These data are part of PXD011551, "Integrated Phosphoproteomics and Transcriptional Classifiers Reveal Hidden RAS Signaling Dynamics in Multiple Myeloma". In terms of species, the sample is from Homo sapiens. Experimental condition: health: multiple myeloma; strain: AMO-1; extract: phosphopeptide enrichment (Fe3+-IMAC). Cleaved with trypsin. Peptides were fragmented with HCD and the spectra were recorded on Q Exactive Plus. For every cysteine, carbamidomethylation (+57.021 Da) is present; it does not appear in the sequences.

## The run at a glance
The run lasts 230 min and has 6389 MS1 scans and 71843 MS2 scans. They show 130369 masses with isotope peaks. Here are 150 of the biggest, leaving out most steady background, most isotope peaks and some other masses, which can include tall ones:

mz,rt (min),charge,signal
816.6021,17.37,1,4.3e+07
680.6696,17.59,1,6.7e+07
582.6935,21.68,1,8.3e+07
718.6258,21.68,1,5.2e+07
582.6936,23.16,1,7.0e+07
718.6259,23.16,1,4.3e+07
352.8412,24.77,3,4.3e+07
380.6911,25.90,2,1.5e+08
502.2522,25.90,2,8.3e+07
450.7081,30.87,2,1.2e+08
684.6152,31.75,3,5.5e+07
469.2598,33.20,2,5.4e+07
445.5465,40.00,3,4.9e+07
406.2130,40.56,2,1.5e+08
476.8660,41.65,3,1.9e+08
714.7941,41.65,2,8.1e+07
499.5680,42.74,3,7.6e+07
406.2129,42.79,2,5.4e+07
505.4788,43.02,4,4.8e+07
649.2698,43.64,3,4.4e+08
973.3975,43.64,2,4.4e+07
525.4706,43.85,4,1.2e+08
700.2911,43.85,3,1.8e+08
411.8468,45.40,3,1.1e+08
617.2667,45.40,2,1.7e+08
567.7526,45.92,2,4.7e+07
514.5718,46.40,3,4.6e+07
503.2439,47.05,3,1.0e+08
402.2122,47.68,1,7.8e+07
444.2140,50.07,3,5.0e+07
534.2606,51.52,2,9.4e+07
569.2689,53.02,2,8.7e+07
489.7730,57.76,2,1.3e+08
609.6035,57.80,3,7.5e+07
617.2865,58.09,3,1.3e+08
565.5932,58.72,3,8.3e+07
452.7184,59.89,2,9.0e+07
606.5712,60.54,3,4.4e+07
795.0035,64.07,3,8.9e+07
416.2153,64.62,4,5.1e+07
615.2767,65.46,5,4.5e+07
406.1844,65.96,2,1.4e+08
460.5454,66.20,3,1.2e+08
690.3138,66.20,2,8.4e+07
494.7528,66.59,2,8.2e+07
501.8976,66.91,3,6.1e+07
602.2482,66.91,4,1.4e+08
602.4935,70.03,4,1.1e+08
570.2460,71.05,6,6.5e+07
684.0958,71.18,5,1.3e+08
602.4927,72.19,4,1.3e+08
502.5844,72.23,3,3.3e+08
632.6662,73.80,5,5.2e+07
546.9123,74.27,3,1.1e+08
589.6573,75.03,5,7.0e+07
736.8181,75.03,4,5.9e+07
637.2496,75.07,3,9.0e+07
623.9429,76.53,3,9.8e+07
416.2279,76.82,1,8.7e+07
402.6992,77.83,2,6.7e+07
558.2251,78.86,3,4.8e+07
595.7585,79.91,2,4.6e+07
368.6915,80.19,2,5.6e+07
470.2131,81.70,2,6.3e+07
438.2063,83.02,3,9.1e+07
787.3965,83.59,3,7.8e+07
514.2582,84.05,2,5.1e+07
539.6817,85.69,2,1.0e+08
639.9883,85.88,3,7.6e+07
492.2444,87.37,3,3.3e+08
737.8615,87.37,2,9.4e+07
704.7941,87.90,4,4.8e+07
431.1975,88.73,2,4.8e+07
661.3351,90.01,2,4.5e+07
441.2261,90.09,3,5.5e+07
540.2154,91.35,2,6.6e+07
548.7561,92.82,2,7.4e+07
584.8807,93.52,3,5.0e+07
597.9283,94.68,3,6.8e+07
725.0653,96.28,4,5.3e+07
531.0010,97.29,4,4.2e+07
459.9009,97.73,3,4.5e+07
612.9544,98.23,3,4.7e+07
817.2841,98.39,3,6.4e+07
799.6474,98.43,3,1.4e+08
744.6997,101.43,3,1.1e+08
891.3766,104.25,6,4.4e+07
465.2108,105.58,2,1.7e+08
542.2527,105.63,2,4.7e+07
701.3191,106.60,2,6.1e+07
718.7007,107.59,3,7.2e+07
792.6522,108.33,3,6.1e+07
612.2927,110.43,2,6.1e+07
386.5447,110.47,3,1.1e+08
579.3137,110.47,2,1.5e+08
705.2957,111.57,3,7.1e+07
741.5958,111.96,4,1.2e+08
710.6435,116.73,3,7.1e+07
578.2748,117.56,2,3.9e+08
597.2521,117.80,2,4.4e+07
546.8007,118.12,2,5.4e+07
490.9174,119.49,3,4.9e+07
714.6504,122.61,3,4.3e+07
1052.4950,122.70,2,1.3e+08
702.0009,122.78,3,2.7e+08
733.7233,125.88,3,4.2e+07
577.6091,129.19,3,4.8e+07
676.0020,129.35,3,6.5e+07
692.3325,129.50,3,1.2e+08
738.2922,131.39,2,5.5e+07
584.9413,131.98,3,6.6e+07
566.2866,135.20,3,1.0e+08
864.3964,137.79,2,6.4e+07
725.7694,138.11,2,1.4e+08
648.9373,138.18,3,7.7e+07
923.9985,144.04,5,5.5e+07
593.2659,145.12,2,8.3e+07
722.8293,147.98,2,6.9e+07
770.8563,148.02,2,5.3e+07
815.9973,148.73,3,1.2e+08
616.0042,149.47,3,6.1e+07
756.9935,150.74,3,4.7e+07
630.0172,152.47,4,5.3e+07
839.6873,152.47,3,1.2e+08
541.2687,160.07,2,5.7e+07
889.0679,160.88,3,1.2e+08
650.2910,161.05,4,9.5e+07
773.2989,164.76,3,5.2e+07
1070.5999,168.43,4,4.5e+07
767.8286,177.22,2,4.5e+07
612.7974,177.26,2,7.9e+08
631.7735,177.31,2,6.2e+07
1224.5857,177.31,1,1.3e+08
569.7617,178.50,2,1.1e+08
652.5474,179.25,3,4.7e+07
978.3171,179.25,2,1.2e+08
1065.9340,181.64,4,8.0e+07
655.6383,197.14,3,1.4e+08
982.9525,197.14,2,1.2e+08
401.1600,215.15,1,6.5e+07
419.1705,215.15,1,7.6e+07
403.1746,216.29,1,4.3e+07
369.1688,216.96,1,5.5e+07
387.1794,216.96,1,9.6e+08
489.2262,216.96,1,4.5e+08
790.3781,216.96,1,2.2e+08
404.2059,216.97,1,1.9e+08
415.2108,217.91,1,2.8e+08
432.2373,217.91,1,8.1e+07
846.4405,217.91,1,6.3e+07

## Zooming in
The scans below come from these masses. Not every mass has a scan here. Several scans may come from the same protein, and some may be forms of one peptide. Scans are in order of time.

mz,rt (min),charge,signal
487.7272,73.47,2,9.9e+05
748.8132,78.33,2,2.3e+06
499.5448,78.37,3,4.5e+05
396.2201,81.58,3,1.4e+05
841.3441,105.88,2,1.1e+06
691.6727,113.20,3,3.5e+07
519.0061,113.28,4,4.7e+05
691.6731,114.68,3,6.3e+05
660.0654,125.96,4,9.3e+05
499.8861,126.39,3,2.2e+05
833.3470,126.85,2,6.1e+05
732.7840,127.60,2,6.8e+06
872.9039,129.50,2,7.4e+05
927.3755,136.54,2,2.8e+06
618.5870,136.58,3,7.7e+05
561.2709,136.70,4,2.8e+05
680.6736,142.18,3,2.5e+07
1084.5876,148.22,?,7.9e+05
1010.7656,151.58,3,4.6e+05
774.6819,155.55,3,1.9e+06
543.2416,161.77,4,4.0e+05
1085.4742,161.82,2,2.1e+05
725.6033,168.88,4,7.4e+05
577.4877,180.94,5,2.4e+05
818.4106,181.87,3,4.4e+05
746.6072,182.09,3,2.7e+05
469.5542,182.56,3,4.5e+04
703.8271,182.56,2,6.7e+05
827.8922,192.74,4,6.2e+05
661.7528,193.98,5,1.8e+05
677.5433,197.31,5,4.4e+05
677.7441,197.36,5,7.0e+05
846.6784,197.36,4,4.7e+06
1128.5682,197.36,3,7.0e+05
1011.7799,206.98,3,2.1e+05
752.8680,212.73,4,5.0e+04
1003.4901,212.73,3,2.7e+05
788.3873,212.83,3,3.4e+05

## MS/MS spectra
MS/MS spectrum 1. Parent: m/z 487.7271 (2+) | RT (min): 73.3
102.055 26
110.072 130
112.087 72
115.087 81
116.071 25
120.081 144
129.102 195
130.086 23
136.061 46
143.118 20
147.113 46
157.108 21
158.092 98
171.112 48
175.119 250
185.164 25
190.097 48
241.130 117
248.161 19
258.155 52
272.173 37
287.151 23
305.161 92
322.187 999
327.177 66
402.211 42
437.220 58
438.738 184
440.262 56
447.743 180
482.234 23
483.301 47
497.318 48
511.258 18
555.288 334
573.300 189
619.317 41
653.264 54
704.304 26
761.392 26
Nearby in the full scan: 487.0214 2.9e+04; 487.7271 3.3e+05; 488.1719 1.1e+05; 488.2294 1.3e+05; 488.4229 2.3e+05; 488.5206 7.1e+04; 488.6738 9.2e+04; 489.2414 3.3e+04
Assignment: TRS[Phospho]LDFR
Match confidence: 0.99
Next best: -
Labelled peaks: imm. R-NH3 at 112.087, imm. F at 120.081, y1-H2O at 157.108, y1-NH3 at 158.092, y1 at 175.119, b2-NH3 at 241.130, b2 at 258.155, y2-NH3 at 305.161, y2 at 322.187, b3-H3PO4 at 327.177, y3 at 437.220, precursor-H3PO4++ at 438.738, b4-H3PO4 at 440.262, b5-H3PO4 at 555.288, y5-H3PO4 at 619.317, b5 at 653.264

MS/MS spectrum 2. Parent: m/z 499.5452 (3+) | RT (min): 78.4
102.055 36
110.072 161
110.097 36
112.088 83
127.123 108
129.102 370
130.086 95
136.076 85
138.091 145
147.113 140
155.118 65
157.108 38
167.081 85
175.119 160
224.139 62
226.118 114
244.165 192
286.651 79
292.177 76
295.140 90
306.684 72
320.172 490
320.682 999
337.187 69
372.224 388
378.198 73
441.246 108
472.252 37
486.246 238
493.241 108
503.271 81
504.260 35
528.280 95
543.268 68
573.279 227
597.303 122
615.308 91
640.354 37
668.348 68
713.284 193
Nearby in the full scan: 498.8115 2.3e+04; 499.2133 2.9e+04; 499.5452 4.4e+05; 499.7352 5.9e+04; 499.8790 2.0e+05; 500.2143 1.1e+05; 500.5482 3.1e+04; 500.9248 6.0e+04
Assignment: RYPSS[Phospho]ISSS[Phospho]PQK
Match confidence: 0.70
Next best: RYPS[Phospho]SISSS[Phospho]PQK, 0.20
The site of the modification is ambiguous.
Labelled peaks, taking the likeliest candidate: imm. R-NH3 at 112.088, y1-H2O at 129.102, y1-NH3 at 130.086, imm. Y at 136.076, y2++ at 138.091, y1 at 147.113, int(PQ) at 226.118, a2 at 292.177, b2 at 320.172, y3 at 372.224, y4-H3PO4 at 441.246, b4-H2O at 486.246, b4 at 504.260, y5-H3PO4 at 528.280, b5-H3PO4 at 573.279, y6-H3PO4 at 615.308, y6 at 713.284

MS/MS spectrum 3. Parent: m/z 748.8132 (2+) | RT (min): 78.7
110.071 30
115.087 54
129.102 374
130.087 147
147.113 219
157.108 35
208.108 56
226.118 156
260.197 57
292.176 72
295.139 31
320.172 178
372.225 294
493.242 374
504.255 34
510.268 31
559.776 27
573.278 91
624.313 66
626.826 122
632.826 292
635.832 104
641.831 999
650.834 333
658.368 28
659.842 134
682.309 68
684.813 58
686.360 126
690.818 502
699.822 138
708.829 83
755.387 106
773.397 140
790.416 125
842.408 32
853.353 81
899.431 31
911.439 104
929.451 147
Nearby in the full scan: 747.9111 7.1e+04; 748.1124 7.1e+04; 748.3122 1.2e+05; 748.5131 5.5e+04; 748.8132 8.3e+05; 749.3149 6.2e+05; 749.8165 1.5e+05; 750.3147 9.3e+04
Assignment: RYPSS[Phospho]ISSS[Phospho]PQK
Match confidence: 0.65
Next best: RYPSS[Phospho]ISS[Phospho]SPQK, 0.15; RYPSS[Phospho]IS[Phospho]SSPQK, 0.05; RYPSSIS[Phospho]SS[Phospho]PQK, 0.05
The site of the modification is ambiguous.
Labelled peaks, taking the likeliest candidate: y1-H2O at 129.102, y1-NH3 at 130.087, y1 at 147.113, a2 at 292.176, b2 at 320.172, y3 at 372.225, b4 at 504.255, b5-H3PO4 at 573.278, b6-H3PO4 at 686.360, precursor-H3PO4++ at 699.822, b7-H3PO4 at 773.397, b7-H2O at 853.353

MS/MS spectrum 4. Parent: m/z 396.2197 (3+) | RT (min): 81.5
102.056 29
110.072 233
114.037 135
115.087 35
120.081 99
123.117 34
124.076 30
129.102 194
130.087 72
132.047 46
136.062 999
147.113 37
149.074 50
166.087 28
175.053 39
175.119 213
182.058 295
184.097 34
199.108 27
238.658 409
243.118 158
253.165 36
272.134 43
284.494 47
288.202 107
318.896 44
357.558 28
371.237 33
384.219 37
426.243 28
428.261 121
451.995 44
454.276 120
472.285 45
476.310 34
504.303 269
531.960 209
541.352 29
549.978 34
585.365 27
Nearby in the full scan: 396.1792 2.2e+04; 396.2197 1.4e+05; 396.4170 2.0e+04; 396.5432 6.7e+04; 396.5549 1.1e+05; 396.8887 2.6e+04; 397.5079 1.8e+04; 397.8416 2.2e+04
Assignment: no reliable match

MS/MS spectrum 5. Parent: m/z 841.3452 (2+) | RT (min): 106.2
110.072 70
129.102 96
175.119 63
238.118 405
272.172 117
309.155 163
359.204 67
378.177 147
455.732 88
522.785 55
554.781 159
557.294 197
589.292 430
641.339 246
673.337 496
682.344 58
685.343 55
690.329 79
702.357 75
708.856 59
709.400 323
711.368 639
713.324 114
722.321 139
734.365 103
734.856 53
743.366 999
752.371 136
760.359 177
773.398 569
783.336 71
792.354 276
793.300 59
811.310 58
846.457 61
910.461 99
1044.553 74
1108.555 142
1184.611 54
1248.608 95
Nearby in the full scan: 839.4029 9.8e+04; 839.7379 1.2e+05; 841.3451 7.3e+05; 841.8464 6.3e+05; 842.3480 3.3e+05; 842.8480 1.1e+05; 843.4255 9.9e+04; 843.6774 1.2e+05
Assignment: S[Phospho]APAS[Phospho]PTHPGLM[Oxidation]SPR
Match confidence: 0.99
Next best: -
Labelled peaks: imm. H at 110.072, y1 at 175.119, b3-H3PO4 at 238.118, y2 at 272.172, b4-H3PO4 at 309.155, y3 at 359.204, y8++ at 455.732, y10-CH4SO++ at 522.785, y10++ at 554.781, y11-H3PO4++ at 589.292, y13-H3PO4++ at 673.337, y13-CH4SO++ at 690.329, y14-H3PO4++ at 708.856, y7-CH4SO at 709.400, y13-H2O++ at 713.324, y13++ at 722.321, y7 at 773.398, precursor-H3PO4++ at 792.354, b8-H3PO4 at 811.310, y8-CH4SO at 846.457, y8 at 910.461, y10-CH4SO at 1044.553, y10 at 1108.555, y12-H3PO4 at 1248.608

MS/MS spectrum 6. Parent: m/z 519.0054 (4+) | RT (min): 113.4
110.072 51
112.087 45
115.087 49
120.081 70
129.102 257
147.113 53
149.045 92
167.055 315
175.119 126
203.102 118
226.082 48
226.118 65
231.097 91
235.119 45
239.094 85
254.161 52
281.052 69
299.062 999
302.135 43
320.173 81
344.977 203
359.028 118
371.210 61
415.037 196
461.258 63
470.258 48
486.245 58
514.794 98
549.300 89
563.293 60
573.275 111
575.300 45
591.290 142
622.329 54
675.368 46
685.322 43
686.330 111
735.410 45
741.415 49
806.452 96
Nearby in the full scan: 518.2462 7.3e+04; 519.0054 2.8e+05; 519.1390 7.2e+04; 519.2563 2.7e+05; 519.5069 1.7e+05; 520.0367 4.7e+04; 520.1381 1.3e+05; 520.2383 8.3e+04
Assignment: RYPSSISSS[Phospho]PQKDLTQAK
Match confidence: 0.85
Next best: none of these, 0.15
Labelled peaks: imm. R-NH3 at 112.087, y1-H2O at 129.102, y1 at 147.113, b2 at 320.173, b4-H2O at 486.245, y9++ at 514.794, y10-H3PO4++ at 549.300, a5 at 563.293, b5-H2O at 573.275, b5 at 591.290, y6 at 675.368, y12++ at 685.322

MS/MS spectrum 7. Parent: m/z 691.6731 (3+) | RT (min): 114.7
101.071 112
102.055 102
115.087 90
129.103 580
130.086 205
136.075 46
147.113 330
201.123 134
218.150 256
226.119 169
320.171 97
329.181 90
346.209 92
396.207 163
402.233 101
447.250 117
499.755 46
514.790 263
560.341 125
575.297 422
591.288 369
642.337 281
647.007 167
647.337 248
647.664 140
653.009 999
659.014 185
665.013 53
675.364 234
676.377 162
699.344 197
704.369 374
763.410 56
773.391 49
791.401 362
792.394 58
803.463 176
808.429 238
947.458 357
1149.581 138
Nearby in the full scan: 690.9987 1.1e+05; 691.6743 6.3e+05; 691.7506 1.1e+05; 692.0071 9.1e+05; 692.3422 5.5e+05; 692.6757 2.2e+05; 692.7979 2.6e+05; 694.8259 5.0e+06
Same neutral mass as scan 6, in a different charge state. Shared peaks include scan 6's b2, b5, y1, y6 and y9++.
Assignment: RYPSSISSS[Phospho]PQKDLTQAK
Match confidence: 0.75
Next best: RYPSSISS[Phospho]SPQKDLTQAK, 0.20
The site of the modification is ambiguous.
Labelled peaks, taking the likeliest candidate: imm. Q at 101.071, y1-H2O at 129.103, y1-NH3 at 130.086, imm. Y at 136.075, y1 at 147.113, y2-NH3 at 201.123, y2 at 218.150, int(PQ) at 226.119, b2 at 320.171, y3-NH3 at 329.181, y3 at 346.209, b7++ at 396.207, y7++ at 402.233, y4 at 447.250, y9++ at 514.790, y5 at 560.341, b5 at 591.288, precursor-H3PO4+++ at 659.014, y6 at 675.364, a6 at 676.377, b6 at 704.369, a7 at 763.410, b7-H2O at 773.391, b7 at 791.401, y7 at 803.463, b9-H3PO4 at 947.458

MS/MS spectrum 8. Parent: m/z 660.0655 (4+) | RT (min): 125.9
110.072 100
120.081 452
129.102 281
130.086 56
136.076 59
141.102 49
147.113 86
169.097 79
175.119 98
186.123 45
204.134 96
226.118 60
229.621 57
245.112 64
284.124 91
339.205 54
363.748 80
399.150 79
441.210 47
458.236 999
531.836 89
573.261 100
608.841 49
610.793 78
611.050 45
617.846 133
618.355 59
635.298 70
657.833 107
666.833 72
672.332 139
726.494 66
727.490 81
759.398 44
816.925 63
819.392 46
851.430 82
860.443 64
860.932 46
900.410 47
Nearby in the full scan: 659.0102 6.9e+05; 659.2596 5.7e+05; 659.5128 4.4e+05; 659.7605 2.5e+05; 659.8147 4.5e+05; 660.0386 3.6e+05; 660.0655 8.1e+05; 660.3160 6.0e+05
Assignment: VKRKPSVPDSAS[Phospho]PADDSFVDPGER picked at isotope +1
Match confidence: 0.45
Next best: VKRKPS[Phospho]VPDSASPADDSFVDPGER picked at isotope +1, 0.25; VKRKPSVPDS[Phospho]ASPADDSFVDPGER picked at isotope +1, 0.15
The site of the modification is ambiguous.
Labelled peaks, taking the likeliest candidate: imm. F at 120.081, int(PA-CO) at 141.102, int(PA) at 169.097, y1 at 175.119, y4++ at 229.621, int(PAD) at 284.124, int(PADD) at 399.150, y4-NH3 at 441.210, y4 at 458.236, y5 at 573.261, b12-H3PO4++ at 617.846, b12-H2O++ at 657.833, b12++ at 666.833, y6 at 672.332, b15-H3PO4++ at 759.398, b16-H3PO4++ at 816.925, y7 at 819.392, b17-H3PO4++ at 860.443, b17-H2O++ at 900.410

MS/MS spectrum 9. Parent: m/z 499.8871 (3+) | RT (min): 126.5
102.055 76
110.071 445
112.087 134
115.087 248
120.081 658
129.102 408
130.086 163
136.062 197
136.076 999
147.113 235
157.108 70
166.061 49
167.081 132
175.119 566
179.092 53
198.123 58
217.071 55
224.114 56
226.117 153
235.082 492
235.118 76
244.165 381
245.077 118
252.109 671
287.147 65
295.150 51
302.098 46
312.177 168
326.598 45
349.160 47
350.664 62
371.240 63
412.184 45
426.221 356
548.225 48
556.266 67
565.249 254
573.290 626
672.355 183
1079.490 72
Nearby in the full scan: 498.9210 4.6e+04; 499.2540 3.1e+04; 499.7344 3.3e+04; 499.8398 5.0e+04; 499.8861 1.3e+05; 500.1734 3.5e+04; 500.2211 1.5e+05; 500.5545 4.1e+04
Assignment: NHPS[Phospho]FYVFNHR
Match confidence: 0.95
Next best: -
Labelled peaks: imm. H at 110.071, imm. R-NH3 at 112.087, imm. F at 120.081, imm. Y at 136.076, y1-H2O at 157.108, y1 at 175.119, a2 at 224.114, b2-NH3 at 235.082, int(HP) at 235.118, b2 at 252.109, y4++ at 287.147, y2-NH3 at 295.150, y2 at 312.177, b3 at 349.160, y3 at 426.221, y4-NH3 at 556.266, b5-H3PO4 at 565.249, y4 at 573.290, y5 at 672.355

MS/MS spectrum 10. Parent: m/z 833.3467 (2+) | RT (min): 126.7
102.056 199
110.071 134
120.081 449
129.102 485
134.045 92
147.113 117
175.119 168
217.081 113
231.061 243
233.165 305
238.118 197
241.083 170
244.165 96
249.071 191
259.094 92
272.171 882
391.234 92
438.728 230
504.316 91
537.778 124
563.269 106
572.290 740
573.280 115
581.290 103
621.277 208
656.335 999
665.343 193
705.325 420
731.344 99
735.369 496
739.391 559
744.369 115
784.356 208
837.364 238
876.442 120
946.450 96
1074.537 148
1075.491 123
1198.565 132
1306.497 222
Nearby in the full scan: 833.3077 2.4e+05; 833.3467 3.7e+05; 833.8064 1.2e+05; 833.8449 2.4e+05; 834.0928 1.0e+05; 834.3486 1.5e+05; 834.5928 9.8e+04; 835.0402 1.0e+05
Assignment: SAPAS[Phospho]PTHPGLMS[Phospho]PR
Match confidence: 0.50
Next best: S[Phospho]APASPTHPGLMS[Phospho]PR, 0.45
The site of the modification is ambiguous.
Labelled peaks, taking the likeliest candidate: imm. H at 110.071, y1 at 175.119, b3-H2O at 238.118, y2 at 272.171, y8-H3PO4++ at 438.728, y10-H3PO4++ at 537.778, y11-H3PO4++ at 621.277, y13-H3PO4++ at 705.325, b8-H3PO4 at 731.344, y7-H3PO4 at 739.391, precursor-H3PO4++ at 784.356, y7 at 837.364, y8-H3PO4 at 876.442, y10-H3PO4 at 1074.537, y9 at 1075.491

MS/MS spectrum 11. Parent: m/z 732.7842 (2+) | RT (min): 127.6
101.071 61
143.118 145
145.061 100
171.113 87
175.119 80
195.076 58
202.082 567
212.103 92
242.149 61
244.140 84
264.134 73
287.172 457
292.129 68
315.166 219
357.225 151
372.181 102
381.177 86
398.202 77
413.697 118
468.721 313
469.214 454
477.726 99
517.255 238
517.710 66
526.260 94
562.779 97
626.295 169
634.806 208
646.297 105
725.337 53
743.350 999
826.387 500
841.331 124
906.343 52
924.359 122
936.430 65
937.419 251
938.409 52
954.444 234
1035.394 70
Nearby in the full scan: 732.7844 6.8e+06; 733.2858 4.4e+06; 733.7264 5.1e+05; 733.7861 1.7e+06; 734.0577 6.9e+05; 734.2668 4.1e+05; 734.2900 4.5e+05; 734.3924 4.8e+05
Assignment: SGGLQT[Phospho]PECLS[Phospho]R
Match confidence: 0.99
Next best: -
Labelled peaks: imm. Q at 101.071, int(GL-CO) at 143.118, b2 at 145.061, int(GL) at 171.113, y1 at 175.119, b3 at 202.082, int(LQ) at 242.149, y2-H3PO4 at 244.140, a4 at 287.172, b4 at 315.166, y3-H3PO4 at 357.225, y6-H3PO4++ at 372.181, y4-H3PO4 at 517.255, b6-H3PO4 at 526.260, y5-H3PO4 at 646.297, y6-H3PO4 at 743.350, y6 at 841.331, y7-H3PO4 at 924.359

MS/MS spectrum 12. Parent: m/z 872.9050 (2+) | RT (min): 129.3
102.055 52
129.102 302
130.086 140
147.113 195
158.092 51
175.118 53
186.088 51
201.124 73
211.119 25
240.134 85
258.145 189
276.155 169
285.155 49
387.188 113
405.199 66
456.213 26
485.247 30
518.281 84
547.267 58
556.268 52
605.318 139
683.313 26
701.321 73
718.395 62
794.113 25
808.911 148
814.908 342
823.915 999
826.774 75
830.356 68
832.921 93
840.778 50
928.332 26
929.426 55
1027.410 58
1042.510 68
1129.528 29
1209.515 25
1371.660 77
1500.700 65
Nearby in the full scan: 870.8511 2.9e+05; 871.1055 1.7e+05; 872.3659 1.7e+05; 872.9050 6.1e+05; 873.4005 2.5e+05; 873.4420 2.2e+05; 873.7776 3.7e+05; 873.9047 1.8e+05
Assignment: ARTSS[Phospho]TDEVLSLEEK
Match confidence: 0.40
Next best: ARTS[Phospho]STDEVLSLEEK, 0.25; ARTSST[Phospho]DEVLSLEEK, 0.15; ART[Phospho]SSTDEVLSLEEK, 0.15
The site of the modification is ambiguous.
Labelled peaks, taking the likeliest candidate: imm. E at 102.055, y1-H2O at 129.102, y1-NH3 at 130.086, y1 at 147.113, int(LS) at 201.124, b2-NH3 at 211.119, y2-H2O at 258.145, y2 at 276.155, y3-H2O at 387.188, y3 at 405.199, b5-H3PO4 at 485.247, y4 at 518.281, y5 at 605.318, b7-H3PO4 at 701.321, y6 at 718.395, precursor-H3PO4++ at 823.915, b8-H3PO4 at 830.356, b8 at 928.332, b9-H3PO4 at 929.426, b9 at 1027.410, b10-H3PO4 at 1042.510, b11-H2O at 1209.515, b13-H3PO4 at 1371.660

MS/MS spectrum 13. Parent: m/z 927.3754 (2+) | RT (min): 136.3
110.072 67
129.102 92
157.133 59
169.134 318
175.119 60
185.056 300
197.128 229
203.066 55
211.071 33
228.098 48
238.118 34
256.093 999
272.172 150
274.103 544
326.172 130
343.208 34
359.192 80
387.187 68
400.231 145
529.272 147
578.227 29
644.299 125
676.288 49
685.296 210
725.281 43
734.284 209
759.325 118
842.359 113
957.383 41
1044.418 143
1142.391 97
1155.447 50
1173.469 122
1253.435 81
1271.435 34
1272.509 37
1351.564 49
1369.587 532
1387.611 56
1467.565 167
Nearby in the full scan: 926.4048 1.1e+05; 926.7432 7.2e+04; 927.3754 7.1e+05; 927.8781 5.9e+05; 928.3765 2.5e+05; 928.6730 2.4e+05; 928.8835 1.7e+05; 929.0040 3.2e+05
Assignment: DSAIPVESDT[Phospho]DDEGAPR
Match confidence: 0.90
Next best: DSAIPVES[Phospho]DTDDEGAPR, 0.05
The site of the modification is ambiguous.
Labelled peaks, taking the likeliest candidate: int(PV-CO) at 169.134, y1 at 175.119, b2-H2O at 185.056, int(PV) at 197.128, b2 at 203.066, b3-H2O at 256.093, y2 at 272.172, b3 at 274.103, int(PVE) at 326.172, y3 at 343.208, a4 at 359.192, b4 at 387.187, y4 at 400.231, y5 at 529.272, y6 at 644.299, y13-H3PO4++ at 685.296, y13-H2O++ at 725.281, y13++ at 734.284, y7 at 759.325, y8-H3PO4 at 842.359, y9-H3PO4 at 957.383, y10-H3PO4 at 1044.418, y10 at 1142.391, y11-H3PO4 at 1173.469, y11-H2O at 1253.435, y11 at 1271.435, y13-H3PO4 at 1369.587, y13 at 1467.565

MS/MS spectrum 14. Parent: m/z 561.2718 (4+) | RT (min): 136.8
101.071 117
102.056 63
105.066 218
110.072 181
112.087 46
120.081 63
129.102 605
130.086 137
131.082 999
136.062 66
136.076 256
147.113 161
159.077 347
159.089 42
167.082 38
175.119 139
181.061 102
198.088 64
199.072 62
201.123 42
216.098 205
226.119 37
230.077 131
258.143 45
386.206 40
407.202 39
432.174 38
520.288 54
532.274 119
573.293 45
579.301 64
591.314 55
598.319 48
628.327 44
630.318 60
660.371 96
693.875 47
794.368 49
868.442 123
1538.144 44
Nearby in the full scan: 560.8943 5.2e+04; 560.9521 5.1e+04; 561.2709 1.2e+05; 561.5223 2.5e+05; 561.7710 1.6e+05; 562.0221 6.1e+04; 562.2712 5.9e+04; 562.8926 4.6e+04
Assignment: SASQS[Phospho]SLDKLDQELKEQQK
Match confidence: 0.35
Next best: SASQSS[Phospho]LDKLDQELKEQQK, 0.30; SAS[Phospho]QSSLDKLDQELKEQQK, 0.25
The site of the modification is ambiguous.
Labelled peaks, taking the likeliest candidate: imm. Q at 101.071, imm. E at 102.056, y1-H2O at 129.102, y1-NH3 at 130.086, a2 at 131.082, y1 at 147.113, b2 at 159.077, y2-NH3 at 258.143, y3-NH3 at 386.206, y4 at 532.274, y9++ at 573.293, y5 at 660.371, y11++ at 693.875

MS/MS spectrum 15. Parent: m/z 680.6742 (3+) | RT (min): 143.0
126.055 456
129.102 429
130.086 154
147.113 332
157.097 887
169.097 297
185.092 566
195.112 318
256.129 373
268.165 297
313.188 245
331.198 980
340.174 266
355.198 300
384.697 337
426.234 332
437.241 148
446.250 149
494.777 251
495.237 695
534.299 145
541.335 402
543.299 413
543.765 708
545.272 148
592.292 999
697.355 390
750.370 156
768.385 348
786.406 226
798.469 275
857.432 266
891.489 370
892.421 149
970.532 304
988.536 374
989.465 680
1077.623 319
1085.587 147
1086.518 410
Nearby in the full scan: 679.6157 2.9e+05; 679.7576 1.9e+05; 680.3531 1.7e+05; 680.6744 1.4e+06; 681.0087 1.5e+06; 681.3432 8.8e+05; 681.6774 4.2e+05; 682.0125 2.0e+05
Assignment: SPAVATSTAAPPPPSS[Phospho]PLPSK
Match confidence: 0.85
Next best: SPAVATSTAAPPPPS[Phospho]SPLPSK, 0.15
The site of the modification is ambiguous.
Labelled peaks, taking the likeliest candidate: y1-H2O at 129.102, y1-NH3 at 130.086, y1 at 147.113, a2 at 157.097, int(PA) at 169.097, b2 at 185.092, int(PP) at 195.112, b3 at 256.129, int(PAV) at 268.165, y3-H2O at 313.188, y3 at 331.198, b4 at 355.198, b5 at 426.234, y9-H3PO4++ at 446.250, y10-H3PO4++ at 494.777, y9++ at 495.237, y5 at 541.335, y11-H3PO4++ at 543.299, y10++ at 543.765, y11++ at 592.292, b8-H2O at 697.355, b9-H2O at 768.385, b9 at 786.406, b10 at 857.432, y9-H3PO4 at 891.489, y8 at 892.421, y10-H3PO4 at 988.536, y9 at 989.465, y11-H3PO4 at 1085.587, y10 at 1086.518

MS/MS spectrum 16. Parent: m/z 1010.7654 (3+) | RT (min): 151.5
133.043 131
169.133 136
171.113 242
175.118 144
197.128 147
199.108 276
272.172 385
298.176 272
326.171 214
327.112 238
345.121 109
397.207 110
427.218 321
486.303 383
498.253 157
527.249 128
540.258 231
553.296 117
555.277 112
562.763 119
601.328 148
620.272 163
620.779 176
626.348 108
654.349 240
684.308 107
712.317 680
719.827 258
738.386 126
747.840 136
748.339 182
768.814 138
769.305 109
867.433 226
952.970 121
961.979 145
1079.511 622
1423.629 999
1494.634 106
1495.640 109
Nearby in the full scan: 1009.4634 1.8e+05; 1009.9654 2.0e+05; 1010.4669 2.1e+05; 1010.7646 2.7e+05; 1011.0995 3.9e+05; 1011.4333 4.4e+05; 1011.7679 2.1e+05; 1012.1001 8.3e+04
Assignment: TPVEAGVSQS[Phospho]DAENAAPSCPDEHDTLPR
Match confidence: 0.55
Next best: TPVEAGVS[Phospho]QSDAENAAPSCPDEHDTLPR, 0.45
The site of the modification is ambiguous.
Labelled peaks, taking the likeliest candidate: imm. C(cam) at 133.043, int(PV-CO) at 169.133, a2 at 171.113, y1 at 175.118, int(PV) at 197.128, b2 at 199.108, y2 at 272.172, b3 at 298.176, int(PVE) at 326.171, int(PSC-H2O) at 327.112, int(PSC) at 345.121, int(PVEA) at 397.207, b4 at 427.218, y4 at 486.303, b5 at 498.253, y9++ at 540.258, int(PVEAGV) at 553.296, b6 at 555.277, y5 at 601.328, y10++ at 620.272, y10++ isotope at 620.779, a7 at 626.348, b7 at 654.349, y12++ at 712.317, y6 at 738.386, y13++ at 747.840, y13++ isotope at 748.339, y7 at 867.433, y9 at 1079.511, y12 at 1423.629

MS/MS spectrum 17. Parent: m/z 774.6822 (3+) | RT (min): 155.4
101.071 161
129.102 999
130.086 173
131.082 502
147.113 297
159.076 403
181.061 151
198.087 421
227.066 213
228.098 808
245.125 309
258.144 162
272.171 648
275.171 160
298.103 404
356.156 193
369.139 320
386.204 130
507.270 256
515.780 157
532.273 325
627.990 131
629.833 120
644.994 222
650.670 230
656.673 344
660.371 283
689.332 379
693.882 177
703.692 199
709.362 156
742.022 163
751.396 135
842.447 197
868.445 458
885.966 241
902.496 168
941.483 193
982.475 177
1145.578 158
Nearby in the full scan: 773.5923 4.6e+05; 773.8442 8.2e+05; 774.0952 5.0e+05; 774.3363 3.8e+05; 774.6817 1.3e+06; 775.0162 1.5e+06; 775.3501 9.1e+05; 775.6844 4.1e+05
Assignment: SAS[Phospho]QSS[Phospho]LDKLDQELKEQQK
Match confidence: 0.85
Next best: SAS[Phospho]QS[Phospho]SLDKLDQELKEQQK, 0.05
The site of the modification is ambiguous.
Labelled peaks, taking the likeliest candidate: imm. Q at 101.071, y1-H2O at 129.102, y1-NH3 at 130.086, a2 at 131.082, y1 at 147.113, b2 at 159.076, b3-H3PO4 at 228.098, y2-NH3 at 258.144, y2 at 275.171, b4-H3PO4 at 356.156, y3-NH3 at 386.204, y8-NH3++ at 507.270, y8++ at 515.780, y4 at 532.273, y10++ at 629.833, y5 at 660.371, y11++ at 693.882, precursor-H3PO4+++ at 742.022, y12++ at 751.396, y14-H3PO4++ at 842.447, y15-H3PO4++ at 885.966, y7 at 902.496, y9 at 1145.578

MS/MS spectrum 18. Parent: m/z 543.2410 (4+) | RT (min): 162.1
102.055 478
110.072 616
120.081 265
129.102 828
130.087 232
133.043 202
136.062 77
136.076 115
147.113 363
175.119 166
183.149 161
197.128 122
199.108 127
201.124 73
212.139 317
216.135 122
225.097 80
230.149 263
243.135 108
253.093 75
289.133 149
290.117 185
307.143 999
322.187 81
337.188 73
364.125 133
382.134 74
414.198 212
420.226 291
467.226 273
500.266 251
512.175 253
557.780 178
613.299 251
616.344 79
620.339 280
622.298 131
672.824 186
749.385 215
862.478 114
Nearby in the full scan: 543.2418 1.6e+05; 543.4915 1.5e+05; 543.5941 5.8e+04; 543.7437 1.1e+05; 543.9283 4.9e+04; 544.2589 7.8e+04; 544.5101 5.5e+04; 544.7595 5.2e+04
Assignment: KTS[Phospho]DANETEDHLESLICK
Match confidence: 0.90
Next best: KT[Phospho]SDANETEDHLESLICK, 0.10
The site of the modification is ambiguous.
Labelled peaks, taking the likeliest candidate: imm. E at 102.055, imm. H at 110.072, y1-H2O at 129.102, y1-NH3 at 130.087, imm. C(cam) at 133.043, y1 at 147.113, int(SL) at 201.124, b2-H2O at 212.139, int(DH-CO) at 225.097, b2 at 230.149, int(LE) at 243.135, int(DH) at 253.093, y2-H2O at 289.133, y2-NH3 at 290.117, y2 at 307.143, int(EDH-H2O) at 364.125, int(EDH) at 382.134, b4-H3PO4 at 414.198, y3 at 420.226, int(HLES) at 467.226, y8++ at 500.266, b4 at 512.175, y9++ at 557.780, y10-H2O++ at 613.299, y5 at 620.339, y10++ at 622.298, y11++ at 672.824, y6 at 749.385, y7 at 862.478

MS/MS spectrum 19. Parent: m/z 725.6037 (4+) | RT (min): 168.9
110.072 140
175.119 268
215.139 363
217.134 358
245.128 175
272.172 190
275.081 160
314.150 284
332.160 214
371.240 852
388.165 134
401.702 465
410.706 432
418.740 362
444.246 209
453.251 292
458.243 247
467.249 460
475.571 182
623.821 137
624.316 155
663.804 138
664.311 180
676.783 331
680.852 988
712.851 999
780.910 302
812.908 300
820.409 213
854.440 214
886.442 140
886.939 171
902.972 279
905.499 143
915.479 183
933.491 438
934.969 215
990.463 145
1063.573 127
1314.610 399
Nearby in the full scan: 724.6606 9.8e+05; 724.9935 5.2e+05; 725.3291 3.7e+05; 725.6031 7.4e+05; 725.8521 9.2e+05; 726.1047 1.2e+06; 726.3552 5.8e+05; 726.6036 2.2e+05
Assignment: ELT[Phospho]NRHSLPFSLPSQM[Oxidation]EPRPDVPR
Match confidence: 0.45
Next best: ELTNRHS[Phospho]LPFSLPSQM[Oxidation]EPRPDVPR, 0.45
The site of the modification is ambiguous.
Labelled peaks, taking the likeliest candidate: imm. H at 110.072, y1 at 175.119, a2 at 215.139, int(PF-CO) at 217.134, int(PF) at 245.128, y2 at 272.172, int(PFS-H2O) at 314.150, int(PFS) at 332.160, y3 at 371.240, b7-H3PO4++ at 410.706, y7++ at 418.740, b8-H3PO4++ at 467.249, y12+++ at 475.571, y12-CH4SO++ at 680.852, y12++ at 712.851, y14-CH4SO++ at 780.910, y14++ at 812.908, b7-H3PO4 at 820.409, y15-CH4SO++ at 854.440, y15++ at 886.442, y15++ isotope at 886.939, y16-CH4SO++ at 902.972, b8-H3PO4 at 933.491, y16++ at 934.969, b22++ at 1314.610

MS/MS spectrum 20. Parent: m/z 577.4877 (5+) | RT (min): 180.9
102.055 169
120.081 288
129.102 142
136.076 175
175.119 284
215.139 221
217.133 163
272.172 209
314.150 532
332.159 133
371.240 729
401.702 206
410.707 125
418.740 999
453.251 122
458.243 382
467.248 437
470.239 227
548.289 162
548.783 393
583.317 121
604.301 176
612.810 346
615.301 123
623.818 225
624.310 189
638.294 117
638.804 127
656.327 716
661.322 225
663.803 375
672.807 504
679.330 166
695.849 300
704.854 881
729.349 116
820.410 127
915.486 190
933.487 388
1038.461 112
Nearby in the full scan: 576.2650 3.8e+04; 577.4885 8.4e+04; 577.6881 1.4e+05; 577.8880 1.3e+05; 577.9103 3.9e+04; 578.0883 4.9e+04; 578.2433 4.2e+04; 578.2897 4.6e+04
Assignment: ELTNRHS[Phospho]LPFSLPSQMEPRPDVPR
Match confidence: 0.55
Next best: ELT[Phospho]NRHSLPFSLPSQMEPRPDVPR, 0.40
The site of the modification is ambiguous.
Labelled peaks, taking the likeliest candidate: a1 at 102.055, imm. F at 120.081, y1 at 175.119, a2 at 215.139, y2 at 272.172, int(PFS-H2O) at 314.150, int(PFS) at 332.159, y3 at 371.240, b7-H3PO4++ at 410.707, y7++ at 418.740, b8-H3PO4++ at 467.248, y12+++ at 470.239, y9++ at 548.783, y5 at 583.317, y10-NH3++ at 604.301, y10++ at 612.810, b10++ at 638.294, y11++ at 656.327, b11-H2O++ at 672.807, y12-H2O++ at 695.849, y12++ at 704.854, b12-H2O++ at 729.349, b7-H3PO4 at 820.410, b8-H3PO4 at 933.487

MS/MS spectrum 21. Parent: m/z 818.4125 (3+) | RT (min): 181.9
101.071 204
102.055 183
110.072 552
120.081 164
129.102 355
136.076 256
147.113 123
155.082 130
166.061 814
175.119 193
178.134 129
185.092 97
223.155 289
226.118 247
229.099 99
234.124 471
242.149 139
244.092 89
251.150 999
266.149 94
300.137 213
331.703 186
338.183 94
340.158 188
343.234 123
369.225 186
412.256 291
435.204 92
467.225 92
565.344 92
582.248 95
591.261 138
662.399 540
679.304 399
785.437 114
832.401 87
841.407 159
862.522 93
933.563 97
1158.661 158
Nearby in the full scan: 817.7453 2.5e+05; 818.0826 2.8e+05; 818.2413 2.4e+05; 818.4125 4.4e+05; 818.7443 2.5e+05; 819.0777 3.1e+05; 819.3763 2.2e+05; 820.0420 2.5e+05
Assignment: VERPPS[Phospho]PFSM[Oxidation]APQASLPPVPPR
Match confidence: 0.75
Next best: VERPPSPFS[Phospho]M[Oxidation]APQASLPPVPPR, 0.10
The site of the modification is ambiguous.
Labelled peaks, taking the likeliest candidate: imm. Q at 101.071, imm. E at 102.055, imm. F at 120.081, y1 at 175.119, y6++ at 331.703, y3 at 369.225, y5 at 565.344, y6 at 662.399, y8 at 862.522, y11 at 1158.661

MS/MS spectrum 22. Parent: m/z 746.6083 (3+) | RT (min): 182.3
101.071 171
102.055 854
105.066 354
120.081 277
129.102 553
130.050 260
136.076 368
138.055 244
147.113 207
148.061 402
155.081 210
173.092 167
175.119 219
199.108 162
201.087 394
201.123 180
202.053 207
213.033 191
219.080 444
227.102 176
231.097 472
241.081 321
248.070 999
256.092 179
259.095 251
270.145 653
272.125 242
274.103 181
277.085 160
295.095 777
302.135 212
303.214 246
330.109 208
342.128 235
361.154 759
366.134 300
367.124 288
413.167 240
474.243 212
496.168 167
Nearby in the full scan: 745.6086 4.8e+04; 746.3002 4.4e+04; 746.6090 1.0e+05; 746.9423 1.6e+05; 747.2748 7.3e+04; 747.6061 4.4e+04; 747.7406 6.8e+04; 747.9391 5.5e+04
Assignment: SCLLEEEEES[Phospho]GEEAAEAM[Oxidation]E
Match confidence: 0.90
Next best: -
Labelled peaks: imm. E at 102.055, y1-H2O at 130.050, y1 at 148.061, y2-CH4SO at 231.097, b2 at 248.070, int(EAA) at 272.125, y2-H2O at 277.085, y2 at 295.095, y3-CH4SO at 302.135, b3 at 361.154, y3 at 366.134, b4 at 474.243

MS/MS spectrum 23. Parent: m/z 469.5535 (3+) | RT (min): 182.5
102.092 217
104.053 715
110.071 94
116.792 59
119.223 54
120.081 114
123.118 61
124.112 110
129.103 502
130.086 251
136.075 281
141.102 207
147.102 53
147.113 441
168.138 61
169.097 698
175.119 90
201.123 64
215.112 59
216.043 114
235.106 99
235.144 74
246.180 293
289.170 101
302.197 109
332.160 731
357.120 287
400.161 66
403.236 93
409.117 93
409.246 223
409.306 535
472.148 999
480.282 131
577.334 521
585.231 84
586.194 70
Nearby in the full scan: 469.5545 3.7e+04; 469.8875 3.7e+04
Assignment: LY[Phospho]DLNMPAYVK
Match confidence: 0.99
Next best: -
Labelled peaks: imm. M at 104.053, y1-H2O at 129.103, y1-NH3 at 130.086, imm. Y at 136.075, int(PA-CO) at 141.102, y1 at 147.113, int(PA) at 169.097, imm. Y(ph) at 216.043, int(AY) at 235.106, y2 at 246.180, y5++ at 289.170, int(PAY) at 332.160, b2 at 357.120, y3 at 409.246, b3 at 472.148, y4 at 480.282, y5 at 577.334, b4 at 585.231, int(Y[Phospho]DLN) at 586.194

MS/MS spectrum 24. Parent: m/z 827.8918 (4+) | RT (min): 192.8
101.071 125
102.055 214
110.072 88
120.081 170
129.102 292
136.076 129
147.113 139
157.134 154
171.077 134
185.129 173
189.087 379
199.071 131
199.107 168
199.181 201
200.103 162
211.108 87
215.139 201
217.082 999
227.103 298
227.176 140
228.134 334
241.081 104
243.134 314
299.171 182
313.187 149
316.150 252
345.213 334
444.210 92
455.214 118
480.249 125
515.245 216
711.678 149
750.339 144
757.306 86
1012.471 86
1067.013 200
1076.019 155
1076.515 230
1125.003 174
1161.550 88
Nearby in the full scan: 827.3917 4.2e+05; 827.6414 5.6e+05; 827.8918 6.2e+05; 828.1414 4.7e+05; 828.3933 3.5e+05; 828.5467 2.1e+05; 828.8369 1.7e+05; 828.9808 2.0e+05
Assignment: SEVQAIIESTPELDMDKDLSGYKGSST[Phospho]PTK picked at isotope +2
Match confidence: 0.45
Next best: SEVQAIIESTPELDMDKDLSGYKGSS[Phospho]TPTK picked at isotope +2, 0.25; SEVQAIIESTPELDMDKDLSGYKGS[Phospho]STPTK picked at isotope +2, 0.20; none of these, 0.10
The site of the modification is ambiguous.
Labelled peaks, taking the likeliest candidate: imm. Q at 101.071, imm. E at 102.055, y1-H2O at 129.102, imm. Y at 136.076, y1 at 147.113, int(AI-CO) at 157.134, int(AI) at 185.129, a2 at 189.087, b2-H2O at 199.071, int(TP) at 199.107, int(II-CO) at 199.181, int(QA) at 200.103, int(IE-CO) at 215.139, b2 at 217.082, int(PE) at 227.103, int(II) at 227.176, int(VQ) at 228.134, int(IE) at 243.134, int(VQA) at 299.171, int(QAI) at 313.187, b3 at 316.150, y3 at 345.213, b4 at 444.210, int(PELD) at 455.214, b5 at 515.245, y20+++ at 750.339, y7 at 757.306, y20-H3PO4++ at 1076.019, y20-H3PO4++ isotope at 1076.515, y20++ at 1125.003

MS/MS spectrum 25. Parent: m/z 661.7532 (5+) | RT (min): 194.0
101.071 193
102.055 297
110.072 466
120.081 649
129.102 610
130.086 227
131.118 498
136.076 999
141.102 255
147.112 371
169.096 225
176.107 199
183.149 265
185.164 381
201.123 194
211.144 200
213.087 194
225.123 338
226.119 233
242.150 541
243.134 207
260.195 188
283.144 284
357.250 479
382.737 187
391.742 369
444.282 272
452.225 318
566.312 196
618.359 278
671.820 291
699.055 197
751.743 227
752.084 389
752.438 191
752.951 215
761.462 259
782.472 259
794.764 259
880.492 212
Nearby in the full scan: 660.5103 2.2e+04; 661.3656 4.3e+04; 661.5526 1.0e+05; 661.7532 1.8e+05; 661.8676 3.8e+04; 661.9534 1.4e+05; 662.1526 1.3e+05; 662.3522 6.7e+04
Assignment: IQFTSLYHKEEAPAS[Phospho]PLRPLYPQISPLK picked at isotope +1
Match confidence: 0.55
Next best: IQFTS[Phospho]LYHKEEAPASPLRPLYPQISPLK picked at isotope +1, 0.20; IQFT[Phospho]SLYHKEEAPASPLRPLYPQISPLK picked at isotope +1, 0.10; IQFTSLY[Phospho]HKEEAPASPLRPLYPQISPLK picked at isotope +1, 0.05
The site of the modification is ambiguous.
Labelled peaks, taking the likeliest candidate: imm. Q at 101.071, imm. E at 102.055, imm. H at 110.072, imm. F at 120.081, y1-H2O at 129.102, y1-NH3 at 130.086, imm. Y at 136.076, int(AP-CO) at 141.102, y1 at 147.112, int(AP) at 169.096, int(PL-CO) at 183.149, int(SL) at 201.123, int(PL) at 211.144, b2-NH3 at 225.123, int(PQ) at 226.119, b2 at 242.150, y2 at 260.195, y3 at 357.250, y7-H2O++ at 382.737, y7++ at 391.742, y4 at 444.282, y13-NH3++ at 752.951, y13++ at 761.462, y7 at 782.472

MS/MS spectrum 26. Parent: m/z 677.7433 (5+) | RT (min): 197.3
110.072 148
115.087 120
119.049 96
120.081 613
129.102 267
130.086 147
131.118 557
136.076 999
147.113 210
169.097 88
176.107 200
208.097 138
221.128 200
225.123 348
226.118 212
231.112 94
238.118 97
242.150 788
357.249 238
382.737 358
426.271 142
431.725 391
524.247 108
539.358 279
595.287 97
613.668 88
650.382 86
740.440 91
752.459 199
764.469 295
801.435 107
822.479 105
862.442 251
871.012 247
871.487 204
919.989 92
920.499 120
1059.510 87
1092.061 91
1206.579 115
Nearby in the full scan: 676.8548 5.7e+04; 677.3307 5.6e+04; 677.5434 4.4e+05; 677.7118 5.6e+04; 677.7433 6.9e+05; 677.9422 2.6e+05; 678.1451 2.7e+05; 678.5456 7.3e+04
Assignment: IQFTSLYHKEEAPAS[Phospho]PLRPLYPQIS[Phospho]PLK picked at isotope +1
Match confidence: 0.75
Next best: IQFTS[Phospho]LYHKEEAPASPLRPLYPQIS[Phospho]PLK picked at isotope +1, 0.05; none of these, 0.20
The site of the modification is ambiguous.
Labelled peaks, taking the likeliest candidate: imm. H at 110.072, imm. F at 120.081, y1-H2O at 129.102, y1-NH3 at 130.086, imm. Y at 136.076, y1 at 147.113, int(AP) at 169.097, b2-NH3 at 225.123, int(PQ) at 226.118, b2 at 242.150, y3 at 357.249, y7-H3PO4++ at 382.737, y4-H3PO4 at 426.271, y7++ at 431.725, y4 at 524.247, y5-H3PO4 at 539.358, int(PLRPLY) at 740.440, y13-H3PO4++ at 752.459, y7-H3PO4 at 764.469, y13++ at 801.435, y7 at 862.442

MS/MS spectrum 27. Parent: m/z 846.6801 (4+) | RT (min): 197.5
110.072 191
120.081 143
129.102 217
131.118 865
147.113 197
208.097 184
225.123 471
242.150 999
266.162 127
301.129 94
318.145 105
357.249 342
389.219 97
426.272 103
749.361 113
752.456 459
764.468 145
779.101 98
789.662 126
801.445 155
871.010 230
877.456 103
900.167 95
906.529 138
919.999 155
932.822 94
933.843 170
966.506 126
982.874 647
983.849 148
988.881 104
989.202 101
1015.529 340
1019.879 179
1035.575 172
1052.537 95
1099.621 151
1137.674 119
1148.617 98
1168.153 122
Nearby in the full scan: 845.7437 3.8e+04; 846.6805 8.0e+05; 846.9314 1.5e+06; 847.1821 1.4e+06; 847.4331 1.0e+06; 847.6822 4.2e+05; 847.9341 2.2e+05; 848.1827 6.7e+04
Assignment: IQFTSLYHKEEAPAS[Phospho]PLRPLYPQIS[Phospho]PLK
Match confidence: 0.85
Next best: none of these, 0.15
Labelled peaks: imm. H at 110.072, imm. F at 120.081, y1-H2O at 129.102, y1 at 147.113, b2-NH3 at 225.123, b2 at 242.150, int(HK) at 266.162, int(YH) at 301.129, y3 at 357.249, b3 at 389.219, y4-H3PO4 at 426.272, y13-H3PO4++ at 752.456, y7-H3PO4 at 764.468, y13++ at 801.445, y16-H3PO4++ at 919.999, y10-H3PO4 at 1137.674, y20-H3PO4++ at 1148.617

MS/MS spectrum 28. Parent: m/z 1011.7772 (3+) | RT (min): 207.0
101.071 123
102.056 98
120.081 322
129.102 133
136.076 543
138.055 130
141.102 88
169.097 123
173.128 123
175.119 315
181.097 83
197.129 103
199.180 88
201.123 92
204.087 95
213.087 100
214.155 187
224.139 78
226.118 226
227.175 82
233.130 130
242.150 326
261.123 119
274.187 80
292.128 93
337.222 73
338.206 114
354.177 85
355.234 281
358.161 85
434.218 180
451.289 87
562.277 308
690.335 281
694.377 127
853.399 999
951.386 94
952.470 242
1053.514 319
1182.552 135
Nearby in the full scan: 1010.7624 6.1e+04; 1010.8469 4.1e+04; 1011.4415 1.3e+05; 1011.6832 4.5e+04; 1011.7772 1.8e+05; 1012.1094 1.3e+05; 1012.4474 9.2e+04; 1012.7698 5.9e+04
Assignment: QLIIEDPYYGNDS[Phospho]DFETVYQQCVR picked at isotope +1
Match confidence: 0.65
Next best: QLIIEDPY[Phospho]YGNDSDFETVYQQCVR picked at isotope +1, 0.10; QLIIEDPYY[Phospho]GNDSDFETVYQQCVR picked at isotope +1, 0.10
The site of the modification is ambiguous.
Labelled peaks, taking the likeliest candidate: a1 at 101.071, imm. E at 102.056, imm. F at 120.081, imm. Y at 136.076, int(TV-CO) at 173.128, y1 at 175.119, int(LI-CO) at 199.180, int(TV) at 201.123, int(DP) at 213.087, a2 at 214.155, b2-H2O at 224.139, int(LI) at 227.175, int(PY-CO) at 233.130, b2 at 242.150, int(PY) at 261.123, y2 at 274.187, int(YQ) at 292.128, b3-H2O at 337.222, b3-NH3 at 338.206, b3 at 355.234, int(IED) at 358.161, y3 at 434.218, b4-NH3 at 451.289, y4 at 562.277, y5 at 690.335, b6-H2O at 694.377, y6 at 853.399, y7 at 952.470, y8 at 1053.514, y9 at 1182.552

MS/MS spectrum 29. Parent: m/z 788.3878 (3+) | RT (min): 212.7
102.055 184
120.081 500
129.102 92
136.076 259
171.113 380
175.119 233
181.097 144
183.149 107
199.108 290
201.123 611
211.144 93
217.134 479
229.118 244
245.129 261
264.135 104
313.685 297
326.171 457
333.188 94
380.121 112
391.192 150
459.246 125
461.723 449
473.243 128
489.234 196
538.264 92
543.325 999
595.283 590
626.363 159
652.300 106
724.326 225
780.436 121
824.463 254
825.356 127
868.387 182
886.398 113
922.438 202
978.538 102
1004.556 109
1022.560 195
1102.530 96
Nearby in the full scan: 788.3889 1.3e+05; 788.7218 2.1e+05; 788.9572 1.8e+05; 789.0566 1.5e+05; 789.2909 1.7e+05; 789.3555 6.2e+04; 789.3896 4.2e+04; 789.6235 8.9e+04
Assignment: FPLDYYSIPFPTPTT[Phospho]PLTGR
Match confidence: 0.90
Next best: -
Labelled peaks: imm. F at 120.081, imm. Y at 136.076, int(PT-CO) at 171.113, y1 at 175.119, int(PT-H2O) at 181.097, int(PL-CO) at 183.149, int(PT) at 199.108, int(SI) at 201.123, int(PL) at 211.144, a2 at 217.134, int(LD) at 229.118, b2 at 245.129, y6-H3PO4++ at 313.685, int(PLD) at 326.171, y3 at 333.188, int(PTT[Phospho]) at 380.121, y8++ at 461.723, b4 at 473.243, int(PLDY) at 489.234, y5 at 543.325, y6-H3PO4 at 626.363, int(PLDYY) at 652.300, y8-H3PO4 at 824.463, b7-H2O at 868.387, b7 at 886.398, y8 at 922.438, y10-H3PO4 at 1022.560, y10-H2O at 1102.530

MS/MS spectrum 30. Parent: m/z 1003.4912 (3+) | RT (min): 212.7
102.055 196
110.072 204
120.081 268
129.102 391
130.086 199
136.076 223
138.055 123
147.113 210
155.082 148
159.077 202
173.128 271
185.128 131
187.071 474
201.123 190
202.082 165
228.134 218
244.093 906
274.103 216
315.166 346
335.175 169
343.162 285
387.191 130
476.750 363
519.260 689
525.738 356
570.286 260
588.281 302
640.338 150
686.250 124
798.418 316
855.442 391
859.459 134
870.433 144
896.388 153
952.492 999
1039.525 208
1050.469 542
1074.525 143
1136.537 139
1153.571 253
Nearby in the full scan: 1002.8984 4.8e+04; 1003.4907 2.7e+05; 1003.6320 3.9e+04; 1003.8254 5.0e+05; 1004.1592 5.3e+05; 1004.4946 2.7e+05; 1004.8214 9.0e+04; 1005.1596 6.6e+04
Assignment: DAGVGGLTQAGFLSGELALNSPGPLS[Phospho]PSGMK
Match confidence: 0.99
Next best: -
Labelled peaks: imm. E at 102.055, imm. F at 120.081, y1-H2O at 129.102, y1-NH3 at 130.086, y1 at 147.113, int(PG) at 155.082, a2 at 159.077, int(LS-CO) at 173.128, int(LA) at 185.128, b2 at 187.071, int(LS) at 201.123, int(NS) at 202.082, int(LN) at 228.134, b3 at 244.093, int(SGE) at 274.103, a4 at 315.166, y3 at 335.175, b4 at 343.162, y10-H3PO4++ at 476.750, y5 at 519.260, y10++ at 525.738, b7 at 570.286, y6-H3PO4 at 588.281, y8-H3PO4 at 798.418, y9-H3PO4 at 855.442, b10 at 870.433, y8 at 896.388, y10-H3PO4 at 952.492, y11-H3PO4 at 1039.525, y10 at 1050.469, b12 at 1074.525, y12-H3PO4 at 1153.571

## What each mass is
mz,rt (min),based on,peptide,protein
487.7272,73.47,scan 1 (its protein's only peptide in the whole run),TRS[Phospho]LDFR,RBSN (rests on one peptide)
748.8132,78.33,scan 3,RYPSS[Phospho]ISSS[Phospho]PQK (site uncertain),UBAP2L
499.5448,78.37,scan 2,RYPSS[Phospho]ISSS[Phospho]PQK (site uncertain),UBAP2L
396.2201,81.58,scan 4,no label,-
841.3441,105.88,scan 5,S[Phospho]APAS[Phospho]PTHPGLM[Oxidation]SPR,FOXK1
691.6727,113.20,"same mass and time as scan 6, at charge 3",RYPSSISSS[Phospho]PQKDLTQAK,UBAP2L
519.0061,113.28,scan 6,RYPSSISSS[Phospho]PQKDLTQAK,UBAP2L
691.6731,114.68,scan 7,RYPSSISSS[Phospho]PQKDLTQAK (site uncertain),UBAP2L
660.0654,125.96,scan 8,VKRKPSVPDSAS[Phospho]PADDSFVDPGER picked at isotope +1 (site uncertain),NCK1
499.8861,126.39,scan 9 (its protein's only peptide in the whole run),NHPS[Phospho]FYVFNHR,MMGT1 (rests on one peptide)
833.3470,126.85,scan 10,SAPAS[Phospho]PTHPGLMS[Phospho]PR (site uncertain),FOXK1
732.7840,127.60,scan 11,SGGLQT[Phospho]PECLS[Phospho]R,FOXK1
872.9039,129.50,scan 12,ARTSS[Phospho]TDEVLSLEEK (site uncertain),TCF3
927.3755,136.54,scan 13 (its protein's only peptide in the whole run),DSAIPVESDT[Phospho]DDEGAPR (site uncertain),NMD3 (rests on one peptide)
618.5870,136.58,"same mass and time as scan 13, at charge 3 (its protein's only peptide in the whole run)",DSAIPVESDT[Phospho]DDEGAPR (site uncertain),NMD3 (rests on one peptide)
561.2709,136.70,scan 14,SASQS[Phospho]SLDKLDQELKEQQK (site uncertain),SPAG9
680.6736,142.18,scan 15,SPAVATSTAAPPPPSS[Phospho]PLPSK (site uncertain),UBAP2L
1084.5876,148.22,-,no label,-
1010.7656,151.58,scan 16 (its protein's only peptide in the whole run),TPVEAGVSQS[Phospho]DAENAAPSCPDEHDTLPR (site uncertain),ZNF335 (rests on one peptide)
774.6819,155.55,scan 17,SAS[Phospho]QSS[Phospho]LDKLDQELKEQQK (site uncertain),SPAG9
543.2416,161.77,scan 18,KTS[Phospho]DANETEDHLESLICK (site uncertain),NCBP1
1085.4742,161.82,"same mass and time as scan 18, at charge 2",KTS[Phospho]DANETEDHLESLICK (site uncertain),NCBP1
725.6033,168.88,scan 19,ELT[Phospho]NRHSLPFSLPSQM[Oxidation]EPRPDVPR (site uncertain),CBL
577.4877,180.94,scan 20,ELTNRHS[Phospho]LPFSLPSQMEPRPDVPR (site uncertain),CBL
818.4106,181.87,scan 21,VERPPS[Phospho]PFSM[Oxidation]APQASLPPVPPR (site uncertain),CBL
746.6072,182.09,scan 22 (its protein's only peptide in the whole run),SCLLEEEEES[Phospho]GEEAAEAM[Oxidation]E,POP5 (rests on one peptide)
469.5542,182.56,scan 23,LY[Phospho]DLNMPAYVK,NCK1
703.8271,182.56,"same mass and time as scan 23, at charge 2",LY[Phospho]DLNMPAYVK,NCK1
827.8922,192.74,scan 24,SEVQAIIESTPELDMDKDLSGYKGSST[Phospho]PTK picked at isotope +2 (site uncertain),SPAG9
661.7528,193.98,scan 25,IQFTSLYHKEEAPAS[Phospho]PLRPLYPQISPLK picked at isotope +1 (site uncertain),FOXK1
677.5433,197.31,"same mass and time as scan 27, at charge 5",IQFTSLYHKEEAPAS[Phospho]PLRPLYPQIS[Phospho]PLK,FOXK1
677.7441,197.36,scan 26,IQFTSLYHKEEAPAS[Phospho]PLRPLYPQIS[Phospho]PLK picked at isotope +1 (uncertain),"FOXK1, if the peptide is right"
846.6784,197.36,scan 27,IQFTSLYHKEEAPAS[Phospho]PLRPLYPQIS[Phospho]PLK,FOXK1
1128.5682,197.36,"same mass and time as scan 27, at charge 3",IQFTSLYHKEEAPAS[Phospho]PLRPLYPQIS[Phospho]PLK,FOXK1
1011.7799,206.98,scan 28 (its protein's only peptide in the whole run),QLIIEDPYYGNDS[Phospho]DFETVYQQCVR picked at isotope +1 (site uncertain),ACP1 (rests on one peptide)
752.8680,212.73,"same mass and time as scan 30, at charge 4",DAGVGGLTQAGFLSGELALNSPGPLS[Phospho]PSGMK,TCF3 (or a close relative)
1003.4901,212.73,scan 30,DAGVGGLTQAGFLSGELALNSPGPLS[Phospho]PSGMK,TCF3 (or a close relative)
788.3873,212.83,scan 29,FPLDYYSIPFPTPTT[Phospho]PLTGR,UBAP2L

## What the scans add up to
- Scans 2, 3, 6, 7, 15 and 29: 4 peptides of Ubiquitin-associated protein 2-like (UBAP2L, Q14157). These scans cover residues 439-459, 601-618 and 830-849 of its 1087 residues.
- Scans 5, 10, 11, 25 and 27: 3 peptides of Forkhead box protein K1 (FOXK1, P85037). These scans cover residues 199-226 and 416-442 of its 733 residues. Scan 26 may belong here too.
- Scans 8 and 23: 2 peptides of SH2/SH3 adapter protein NCK1 (NCK1, P16333). These scans cover residues 80-114 of its 377 residues.
- Scans 12 and 30: 2 peptides of Isoform E47 of Transcription factor E2-alpha (TCF3, P15923-2). These scans cover residues 114-144 and 526-540 of its 651 residues. 1 of the peptides could also come from a close relative.
- Scans 14, 17 and 24: 2 peptides of C-Jun-amino-terminal kinase-interacting protein 4 (SPAG9, O60271). These scans cover residues 339-368 and 728-746 of its 1321 residues.
- Scans 19, 20 and 21: 2 peptides of E3 ubiquitin-protein ligase CBL (CBL, P22681). These scans cover residues 478-499 and 613-636 of its 906 residues.